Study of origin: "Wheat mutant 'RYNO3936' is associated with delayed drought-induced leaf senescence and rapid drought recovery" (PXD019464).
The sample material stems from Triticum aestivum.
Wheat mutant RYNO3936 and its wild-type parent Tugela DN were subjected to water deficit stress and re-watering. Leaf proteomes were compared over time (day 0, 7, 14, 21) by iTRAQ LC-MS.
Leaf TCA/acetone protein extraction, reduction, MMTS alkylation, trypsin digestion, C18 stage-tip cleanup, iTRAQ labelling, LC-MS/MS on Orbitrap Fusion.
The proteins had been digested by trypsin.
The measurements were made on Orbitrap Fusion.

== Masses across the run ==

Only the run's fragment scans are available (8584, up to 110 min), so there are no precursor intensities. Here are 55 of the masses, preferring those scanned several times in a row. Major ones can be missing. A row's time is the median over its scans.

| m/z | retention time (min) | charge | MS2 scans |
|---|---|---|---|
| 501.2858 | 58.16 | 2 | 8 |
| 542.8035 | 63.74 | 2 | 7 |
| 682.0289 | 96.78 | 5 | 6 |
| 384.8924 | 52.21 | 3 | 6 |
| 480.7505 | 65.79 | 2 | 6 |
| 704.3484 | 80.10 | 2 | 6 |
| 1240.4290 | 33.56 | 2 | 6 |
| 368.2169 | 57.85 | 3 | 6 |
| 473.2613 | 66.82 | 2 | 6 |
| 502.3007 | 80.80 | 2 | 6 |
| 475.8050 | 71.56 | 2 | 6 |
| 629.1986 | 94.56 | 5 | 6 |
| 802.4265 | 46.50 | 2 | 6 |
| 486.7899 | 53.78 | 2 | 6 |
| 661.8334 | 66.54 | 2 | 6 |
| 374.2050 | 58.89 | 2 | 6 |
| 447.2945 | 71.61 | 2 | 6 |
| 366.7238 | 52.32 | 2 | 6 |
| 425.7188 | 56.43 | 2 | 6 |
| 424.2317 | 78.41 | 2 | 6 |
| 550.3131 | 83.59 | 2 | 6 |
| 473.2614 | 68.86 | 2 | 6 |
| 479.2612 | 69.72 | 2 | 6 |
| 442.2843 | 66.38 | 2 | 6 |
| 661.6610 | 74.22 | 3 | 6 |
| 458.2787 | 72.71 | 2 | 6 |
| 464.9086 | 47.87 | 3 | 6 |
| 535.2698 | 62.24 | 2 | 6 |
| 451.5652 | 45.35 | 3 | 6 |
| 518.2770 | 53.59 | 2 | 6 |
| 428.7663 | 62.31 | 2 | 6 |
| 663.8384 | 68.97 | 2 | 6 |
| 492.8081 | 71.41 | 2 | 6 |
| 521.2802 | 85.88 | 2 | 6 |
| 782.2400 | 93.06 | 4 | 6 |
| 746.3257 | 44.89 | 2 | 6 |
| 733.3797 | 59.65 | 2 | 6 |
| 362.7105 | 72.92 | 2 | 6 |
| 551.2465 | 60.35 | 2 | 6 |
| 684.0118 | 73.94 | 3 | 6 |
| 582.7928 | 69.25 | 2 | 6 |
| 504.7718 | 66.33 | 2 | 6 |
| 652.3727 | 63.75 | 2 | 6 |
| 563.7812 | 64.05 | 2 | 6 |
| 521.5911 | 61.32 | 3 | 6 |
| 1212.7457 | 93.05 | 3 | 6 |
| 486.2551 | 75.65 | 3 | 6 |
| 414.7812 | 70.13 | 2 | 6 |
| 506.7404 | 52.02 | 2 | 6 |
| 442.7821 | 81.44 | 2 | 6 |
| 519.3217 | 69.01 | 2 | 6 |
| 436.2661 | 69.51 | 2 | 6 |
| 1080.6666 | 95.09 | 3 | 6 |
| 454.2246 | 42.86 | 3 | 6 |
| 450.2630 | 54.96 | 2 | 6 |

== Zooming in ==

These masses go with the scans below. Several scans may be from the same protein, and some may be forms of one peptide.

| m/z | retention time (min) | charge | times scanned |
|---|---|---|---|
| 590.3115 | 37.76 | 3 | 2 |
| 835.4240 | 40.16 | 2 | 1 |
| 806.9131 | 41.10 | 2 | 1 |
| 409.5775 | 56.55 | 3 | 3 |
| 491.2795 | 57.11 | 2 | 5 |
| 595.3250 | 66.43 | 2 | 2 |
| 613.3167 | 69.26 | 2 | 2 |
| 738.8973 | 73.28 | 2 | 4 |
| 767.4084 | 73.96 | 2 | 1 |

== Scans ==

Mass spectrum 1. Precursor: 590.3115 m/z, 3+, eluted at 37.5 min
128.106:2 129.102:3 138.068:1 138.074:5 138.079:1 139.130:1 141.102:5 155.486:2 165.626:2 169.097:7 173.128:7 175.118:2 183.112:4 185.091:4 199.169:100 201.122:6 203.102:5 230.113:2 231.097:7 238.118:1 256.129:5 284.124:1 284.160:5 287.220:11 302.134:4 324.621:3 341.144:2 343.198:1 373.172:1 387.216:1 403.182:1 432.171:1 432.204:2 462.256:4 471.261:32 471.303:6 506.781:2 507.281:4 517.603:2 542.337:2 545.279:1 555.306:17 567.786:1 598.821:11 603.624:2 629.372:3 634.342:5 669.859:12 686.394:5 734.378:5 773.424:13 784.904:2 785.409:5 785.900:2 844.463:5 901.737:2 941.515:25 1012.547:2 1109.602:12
Annotated peaks: y10++ 471.26, y10 941.52, y12++ 555.31, y8 773.42, y12 1109.60, y15++ 669.86, y13++ 598.82, int(PA) 169.10, int(TE) 231.10, a2 173.13, b2 201.12, y4 471.30, y14++ 634.34, y7 686.39, int(TT) 203.10, b3-H2O 284.16, int(ASP) 256.13, y9 844.46, int(PA-CO) 141.10, y16++ 734.38, y10-H2O++ 462.26, b2-H2O 183.11, int(TEA) 302.13, int(SP) 185.09, y6 629.37, y11 1012.55, y1 175.12, y17++ 784.90, y5 542.34, int(AAS) 230.11, y11++ 506.78, y8++ 387.22, int(TTEA) 403.18, int(ASP-H2O) 238.12, int(TEAA) 373.17, int(TEA-H2O) 284.12
Plausible peptides:
  VTTEAASPAPASGSAPAKR	almost certain
Protein: HMG-I/Y protein HMGa (HMGa, A0A9R1KT80)

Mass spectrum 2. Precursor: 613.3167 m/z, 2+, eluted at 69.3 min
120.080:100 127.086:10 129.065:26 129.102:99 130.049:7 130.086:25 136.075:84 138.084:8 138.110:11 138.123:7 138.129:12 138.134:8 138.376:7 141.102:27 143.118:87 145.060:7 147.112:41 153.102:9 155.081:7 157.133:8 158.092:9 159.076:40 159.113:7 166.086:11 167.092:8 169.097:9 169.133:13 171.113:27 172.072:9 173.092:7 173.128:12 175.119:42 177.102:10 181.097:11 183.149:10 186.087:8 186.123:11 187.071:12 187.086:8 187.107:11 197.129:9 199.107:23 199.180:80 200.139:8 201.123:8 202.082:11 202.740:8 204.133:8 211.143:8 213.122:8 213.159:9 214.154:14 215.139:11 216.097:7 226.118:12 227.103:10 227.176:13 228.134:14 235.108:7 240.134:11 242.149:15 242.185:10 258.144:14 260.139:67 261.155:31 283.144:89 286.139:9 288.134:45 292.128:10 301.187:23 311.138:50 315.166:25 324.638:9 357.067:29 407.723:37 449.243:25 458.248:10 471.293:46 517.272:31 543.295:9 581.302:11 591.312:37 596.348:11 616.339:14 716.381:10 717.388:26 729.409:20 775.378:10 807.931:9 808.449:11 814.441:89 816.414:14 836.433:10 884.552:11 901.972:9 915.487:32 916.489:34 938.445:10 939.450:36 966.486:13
Annotated peaks: F immonium 120.08, y7 814.44, a2 283.14, Y immonium 136.08, b2 311.14, y1 175.12, y7++ 407.72, y8 13C 916.49, y8 915.49, y4 517.27, y6 717.39, y8-H2O++ 449.24, int(TVN) 315.17, y5 616.34, y8++ 458.25, y1-NH3 158.09
Plausible peptides:
  FYTPTVNVER	almost certain
Protein: Large ribosomal subunit protein uL15/eL18 domain-containing protein (CFC21_028780, A0A9R1JES6)

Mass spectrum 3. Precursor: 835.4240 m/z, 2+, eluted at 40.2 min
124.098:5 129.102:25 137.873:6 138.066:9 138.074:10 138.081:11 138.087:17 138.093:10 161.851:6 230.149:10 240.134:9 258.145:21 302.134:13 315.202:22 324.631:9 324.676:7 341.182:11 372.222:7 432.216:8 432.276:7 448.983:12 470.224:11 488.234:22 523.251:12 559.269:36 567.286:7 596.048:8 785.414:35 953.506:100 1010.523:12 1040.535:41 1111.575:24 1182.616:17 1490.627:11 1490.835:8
Annotated peaks: y11 953.51, y12 1040.54, b5 559.27, y9 785.41, a1 129.10, y13 1111.58, b4 488.23, y3 315.20, b2 258.15, y14 1182.62, int(TEA) 302.13, b4-H2O 470.22, b3-H2O 341.18, a2 230.15, b2-H2O 240.13
Plausible peptides:
  [+57.0215]-VTTEAASPAPASGSAPAK	about even
Protein: HMG-I/Y protein HMGa (HMGa, A0A9R1KT80), if the peptide is right

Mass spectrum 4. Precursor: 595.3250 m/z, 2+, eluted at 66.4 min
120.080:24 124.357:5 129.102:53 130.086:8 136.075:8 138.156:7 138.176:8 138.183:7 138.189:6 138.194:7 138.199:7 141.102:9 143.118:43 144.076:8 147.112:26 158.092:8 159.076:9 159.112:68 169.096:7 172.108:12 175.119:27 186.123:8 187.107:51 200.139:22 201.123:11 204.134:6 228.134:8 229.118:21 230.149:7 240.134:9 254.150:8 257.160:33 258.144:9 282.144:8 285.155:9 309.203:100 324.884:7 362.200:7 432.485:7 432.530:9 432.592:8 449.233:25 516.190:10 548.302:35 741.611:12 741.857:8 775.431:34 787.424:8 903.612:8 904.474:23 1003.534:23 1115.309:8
Annotated peaks: a2 159.11, y1-H2O 129.10, b2 187.11, y5 548.30, y7 775.43, y1 147.11, y4 449.23, y8 904.47, y9 1003.53, y1-NH3 130.09, y2-H2O 230.15, y3 362.20, b2-H2O 169.10
Plausible peptides:
  SVVENLVSNTK	almost certain
Protein: Uncharacterized protein (CAMPLR22A2D_LOCUS1087, A0A7H4LD01)

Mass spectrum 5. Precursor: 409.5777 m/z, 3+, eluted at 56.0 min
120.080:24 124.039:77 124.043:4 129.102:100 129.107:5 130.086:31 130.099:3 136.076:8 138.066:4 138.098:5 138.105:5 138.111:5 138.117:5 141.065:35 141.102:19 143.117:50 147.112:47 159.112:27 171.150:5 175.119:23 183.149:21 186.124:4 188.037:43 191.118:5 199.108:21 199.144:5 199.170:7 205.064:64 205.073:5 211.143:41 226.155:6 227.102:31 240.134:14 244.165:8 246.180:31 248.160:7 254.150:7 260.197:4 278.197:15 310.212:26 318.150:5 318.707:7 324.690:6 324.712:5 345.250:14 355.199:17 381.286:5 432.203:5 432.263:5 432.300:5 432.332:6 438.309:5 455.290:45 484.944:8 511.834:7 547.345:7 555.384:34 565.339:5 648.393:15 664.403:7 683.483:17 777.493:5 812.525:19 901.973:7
Annotated peaks: y1-H2O 129.10, b2 205.06, y1 147.11, y8++ 455.29, b2-CH4SO 141.07, y5 555.38, y2 246.18, y1-NH3 130.09, int(PIV) 310.21, y7 812.53, y6 683.48, int(PEK) 355.20, y5++ 278.20, y3 345.25, int(PEKPIV) 664.40, b3-CH4SO 254.15, y9++ 511.83, b3 318.15, int(KPIV) 438.31
Plausible peptides:
  GM[+15.9949]LPEKPIVVK	almost certain
Protein: Large ribosomal subunit protein uL15/eL18 domain-containing protein (CFC21_028780, A0A9R1JES6)

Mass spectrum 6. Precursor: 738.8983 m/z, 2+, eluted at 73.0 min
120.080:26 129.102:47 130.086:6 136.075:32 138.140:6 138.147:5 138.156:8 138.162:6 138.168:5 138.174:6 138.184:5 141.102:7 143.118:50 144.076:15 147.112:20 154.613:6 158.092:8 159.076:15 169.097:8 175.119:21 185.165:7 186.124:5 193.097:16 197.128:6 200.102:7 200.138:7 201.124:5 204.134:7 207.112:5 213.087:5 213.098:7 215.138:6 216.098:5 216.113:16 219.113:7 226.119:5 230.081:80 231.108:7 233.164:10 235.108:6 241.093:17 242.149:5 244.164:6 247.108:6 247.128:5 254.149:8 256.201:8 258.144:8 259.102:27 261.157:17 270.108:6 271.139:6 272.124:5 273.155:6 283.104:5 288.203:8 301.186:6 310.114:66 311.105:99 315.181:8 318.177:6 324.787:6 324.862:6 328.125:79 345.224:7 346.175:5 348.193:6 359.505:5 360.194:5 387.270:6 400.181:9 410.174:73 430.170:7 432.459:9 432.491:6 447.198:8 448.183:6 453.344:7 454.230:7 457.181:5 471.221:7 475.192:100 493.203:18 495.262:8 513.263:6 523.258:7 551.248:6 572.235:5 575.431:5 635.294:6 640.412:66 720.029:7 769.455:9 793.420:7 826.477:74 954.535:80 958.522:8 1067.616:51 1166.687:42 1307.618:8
Annotated peaks: b2 311.11, y9 954.54, y8 826.48, b3 410.17, y6 640.41, y10 1067.62, y11 1166.69, Y immonium 136.08, y1 175.12, y7 769.46, int(PGV) 254.15, y1-NH3 158.09, y2 288.20, a4 495.26, b4 523.26, b2-CH4SO 247.11, y3 387.27, int(M[+15.9949]VI) 360.19, b3-CH4SO 346.18
Plausible peptides:
  YM[+15.9949]VIQGEPGVVIR	almost certain
Protein: Profilin-1 (PRO1, P49232) (or a close relative)

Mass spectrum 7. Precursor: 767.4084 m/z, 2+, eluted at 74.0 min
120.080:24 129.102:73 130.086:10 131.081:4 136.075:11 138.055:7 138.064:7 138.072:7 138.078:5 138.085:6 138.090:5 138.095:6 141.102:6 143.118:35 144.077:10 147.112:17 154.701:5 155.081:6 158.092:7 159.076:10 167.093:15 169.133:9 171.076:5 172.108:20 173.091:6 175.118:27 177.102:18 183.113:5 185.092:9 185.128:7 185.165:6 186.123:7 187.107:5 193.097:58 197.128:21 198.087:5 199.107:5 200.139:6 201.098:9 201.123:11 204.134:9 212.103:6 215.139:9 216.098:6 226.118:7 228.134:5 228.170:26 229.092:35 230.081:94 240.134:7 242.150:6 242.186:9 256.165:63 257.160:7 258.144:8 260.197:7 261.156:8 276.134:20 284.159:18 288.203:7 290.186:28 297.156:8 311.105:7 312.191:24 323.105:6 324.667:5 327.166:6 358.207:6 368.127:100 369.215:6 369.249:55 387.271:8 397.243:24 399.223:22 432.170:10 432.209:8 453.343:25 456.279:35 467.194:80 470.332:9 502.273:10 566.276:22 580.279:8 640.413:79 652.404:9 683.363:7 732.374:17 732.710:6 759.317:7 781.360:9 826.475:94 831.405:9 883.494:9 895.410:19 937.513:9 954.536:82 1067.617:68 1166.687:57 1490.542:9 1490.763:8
Against scan 6, this peptide measures about 57.02 Da heavier. Recurring here: scan 6's y1, y2, y3, y6, y8, y9, y10 and y11. Shifted by that mass: scan 6's b2 to 368.13, b3 to 467.19, b4 to 580.28.
Annotated peaks: b2 368.13, y8 826.48, y9 954.54, b3 467.19, y6 640.41, y10 1067.62, int(GVV) 256.17, a1 193.10, y11 1166.69, int(GVVI) 369.25, y1 175.12, Y immonium 136.08, y9-NH3 937.51, b4 580.28, y3 387.27, y1-NH3 158.09, y2 288.20
Plausible peptides:
  [+57.0215]-YM[+15.9949]VIQGEPGVVIR	highly likely
Protein: Profilin-1 (PRO1, P49232) (or a close relative)

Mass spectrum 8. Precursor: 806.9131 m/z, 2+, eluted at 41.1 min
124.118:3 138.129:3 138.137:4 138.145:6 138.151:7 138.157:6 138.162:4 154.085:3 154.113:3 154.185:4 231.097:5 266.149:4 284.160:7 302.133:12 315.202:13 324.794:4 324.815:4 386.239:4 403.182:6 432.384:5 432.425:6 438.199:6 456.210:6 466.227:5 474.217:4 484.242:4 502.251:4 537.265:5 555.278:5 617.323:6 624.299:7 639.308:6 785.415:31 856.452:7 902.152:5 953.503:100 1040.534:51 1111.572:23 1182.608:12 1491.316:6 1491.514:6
Relative to scan 1, this peptide measures about 156.10 Da lighter. Shifted by that mass: scan 1's y4 to 315.20 (y3 here), y5 to 386.24 (y4 here), y8 to 617.32 (y7 here), y10 to 785.42 (y9 here), y11 to 856.45 (y10 here).
Annotated peaks: y11 953.50, y12 1040.53, y9 785.42, y13 1111.57, y3 315.20, y14 1182.61, int(TEA) 302.13, y10 856.45, b3-H2O 284.16, int(TTEA) 403.18, y7 617.32, int(TE) 231.10, b6-H2O 555.28, b5-H2O 484.24, y4 386.24, int(PAP) 266.15, b5 502.25
Plausible peptides:
  VTTEAASPAPASGSAPAK	almost certain
Protein: HMG-I/Y protein HMGa (HMGa, A0A9R1KT80)

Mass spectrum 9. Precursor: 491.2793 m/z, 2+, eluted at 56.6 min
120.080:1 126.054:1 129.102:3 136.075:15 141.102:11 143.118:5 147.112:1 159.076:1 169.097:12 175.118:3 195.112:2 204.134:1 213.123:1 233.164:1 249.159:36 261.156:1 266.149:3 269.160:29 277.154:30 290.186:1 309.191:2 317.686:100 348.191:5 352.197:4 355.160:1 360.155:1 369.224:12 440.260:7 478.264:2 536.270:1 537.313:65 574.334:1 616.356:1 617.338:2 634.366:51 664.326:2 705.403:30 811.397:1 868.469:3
Annotated peaks: y6++ 317.69, y5 537.31, y6 634.37, a2 249.16, b2 277.15, y7 705.40, y5++ 269.16, Y immonium 136.08, y3 369.22, int(AP) 169.10, int(AP-CO) 141.10, y4 440.26, b3 348.19, y3-NH3 352.20, y8 868.47, int(APP) 266.15, y1 175.12, y6-NH3 617.34, int(PP) 195.11
Plausible peptides:
  LYAPPAPPR	almost certain
Protein: 30S ribosomal protein S31, chloroplastic (LOC123161610, A0A3B6SL95)

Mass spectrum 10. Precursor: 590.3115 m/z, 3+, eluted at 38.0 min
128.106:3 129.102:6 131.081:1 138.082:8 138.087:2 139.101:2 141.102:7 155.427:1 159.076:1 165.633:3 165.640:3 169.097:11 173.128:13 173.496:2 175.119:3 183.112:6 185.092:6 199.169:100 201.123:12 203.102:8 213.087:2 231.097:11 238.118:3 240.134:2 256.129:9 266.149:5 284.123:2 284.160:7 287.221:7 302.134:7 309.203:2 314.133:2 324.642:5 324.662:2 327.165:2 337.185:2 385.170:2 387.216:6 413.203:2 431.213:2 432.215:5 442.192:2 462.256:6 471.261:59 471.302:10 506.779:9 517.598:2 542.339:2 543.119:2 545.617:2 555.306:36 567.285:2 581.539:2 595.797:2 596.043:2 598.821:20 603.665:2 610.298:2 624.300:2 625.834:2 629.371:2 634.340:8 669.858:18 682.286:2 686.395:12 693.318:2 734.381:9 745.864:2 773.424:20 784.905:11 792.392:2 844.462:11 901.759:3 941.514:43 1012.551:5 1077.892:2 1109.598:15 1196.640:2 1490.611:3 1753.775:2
Same precursor as scan 1. The peaks in common include that scan's y11++, y12, y12++, y13++, y14++, y15++, y16++ and y17++.
Annotated peaks: y10++ 471.26, y10 941.51, y12++ 555.31, y13++ 598.82, y8 773.42, y15++ 669.86, y12 1109.60, a2 173.13, y7 686.40, b2 201.12, int(TE) 231.10, int(PA) 169.10, y9 844.46, y17++ 784.91, y4 471.30, y16++ 734.38, y11++ 506.78, int(ASP) 256.13, y14++ 634.34, int(TT) 203.10, int(TEA) 302.13, int(PA-CO) 141.10, b3-H2O 284.16, b2-H2O 183.11, y8++ 387.22, y10-H2O++ 462.26, int(SP) 185.09, y11 1012.55, int(PAP) 266.15, int(ASP-H2O) 238.12, y1 175.12, y5 542.34, y6 629.37, int(AASP) 327.17, int(TEA-H2O) 284.12, y13 1196.64, int(TE-H2O) 213.09, int(PAPA) 337.19, b4-H2O 413.20, int(APA) 240.13, b4 431.21, int(AS) 159.08, int(AS-CO) 131.08
Plausible peptides:
  VTTEAASPAPASGSAPAKR	almost certain
Protein: HMG-I/Y protein HMGa (HMGa, A0A9R1KT80)

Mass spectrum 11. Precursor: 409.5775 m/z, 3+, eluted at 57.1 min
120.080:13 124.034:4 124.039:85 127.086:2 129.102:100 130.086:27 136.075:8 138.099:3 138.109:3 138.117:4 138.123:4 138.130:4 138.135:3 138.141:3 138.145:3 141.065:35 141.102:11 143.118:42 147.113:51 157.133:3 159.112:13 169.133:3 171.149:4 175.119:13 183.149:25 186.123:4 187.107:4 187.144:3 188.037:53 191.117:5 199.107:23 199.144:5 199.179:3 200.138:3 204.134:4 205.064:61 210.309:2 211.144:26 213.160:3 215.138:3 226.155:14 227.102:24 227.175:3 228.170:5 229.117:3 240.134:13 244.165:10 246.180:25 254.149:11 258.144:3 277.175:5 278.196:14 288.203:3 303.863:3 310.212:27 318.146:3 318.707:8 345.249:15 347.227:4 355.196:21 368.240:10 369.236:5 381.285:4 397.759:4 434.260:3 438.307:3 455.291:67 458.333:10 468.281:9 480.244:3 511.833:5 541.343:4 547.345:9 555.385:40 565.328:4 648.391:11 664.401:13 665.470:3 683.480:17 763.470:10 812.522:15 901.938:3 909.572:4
Same precursor as scan 5. The peaks in common include scan 5's y2, y3, y5, y5++, y6, y7, y8++ and y9++.
Annotated peaks: y1-H2O 129.10, y8++ 455.29, b2 205.06, y1 147.11, y5 555.39, b2-CH4SO 141.07, int(PIV) 310.21, y1-NH3 130.09, y2 246.18, int(PEK) 355.20, y6 683.48, y3 345.25, y7 812.52, y5++ 278.20, int(PEKPIV) 664.40, b3-CH4SO 254.15, y4 458.33, int(LPEK) 468.28, y2-H2O 228.17, y9++ 511.83, y8 909.57, y7-H2O++ 397.76, int(KPIV) 438.31, b5-CH4SO 480.24, y8+++ 303.86, b3 318.15
Plausible peptides:
  GM[+15.9949]LPEKPIVVK	almost certain
Protein: Large ribosomal subunit protein uL15/eL18 domain-containing protein (CFC21_028780, A0A9R1JES6)

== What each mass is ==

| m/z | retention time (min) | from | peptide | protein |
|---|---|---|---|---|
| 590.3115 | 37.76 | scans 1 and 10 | VTTEAASPAPASGSAPAKR | HMGa |
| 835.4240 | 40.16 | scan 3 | [+57.0215]-VTTEAASPAPASGSAPAK (only a guess) | HMGa, if the peptide is right |
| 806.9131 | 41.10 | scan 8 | VTTEAASPAPASGSAPAK | HMGa |
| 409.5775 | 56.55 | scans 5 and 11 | GM[+15.9949]LPEKPIVVK | Large ribosomal subunit protein uL15/eL18 domain-containing protein (A0A9R1JES6) |
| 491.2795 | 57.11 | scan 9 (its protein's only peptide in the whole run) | LYAPPAPPR | 30S ribosomal protein S31, chloroplastic (A0A3B6SL95) (rests on one peptide) |
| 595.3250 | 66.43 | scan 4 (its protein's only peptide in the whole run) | SVVENLVSNTK | Uncharacterized protein (A0A7H4LD01) (rests on one peptide) |
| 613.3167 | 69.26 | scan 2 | FYTPTVNVER | Large ribosomal subunit protein uL15/eL18 domain-containing protein (A0A9R1JES6) |
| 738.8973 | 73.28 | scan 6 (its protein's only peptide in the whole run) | YM[+15.9949]VIQGEPGVVIR | PRO1 (or a close relative) (rests on one peptide) |
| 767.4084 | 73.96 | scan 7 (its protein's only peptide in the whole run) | [+57.0215]-YM[+15.9949]VIQGEPGVVIR | PRO1 (or a close relative) (rests on one peptide) |

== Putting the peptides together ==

- Scans 1, 8 and 10: 2 peptides of HMG-I/Y protein HMGa (HMGa, A0A9R1KT80). These scans cover residues 161-179 of its 189 residues. Scan 3 may belong here too.
- Scans 2, 5 and 11: 2 peptides of Large ribosomal subunit protein uL15/eL18 domain-containing protein (CFC21_028780, A0A9R1JES6). These scans cover residues 68-77 and 112-122 of its 145 residues.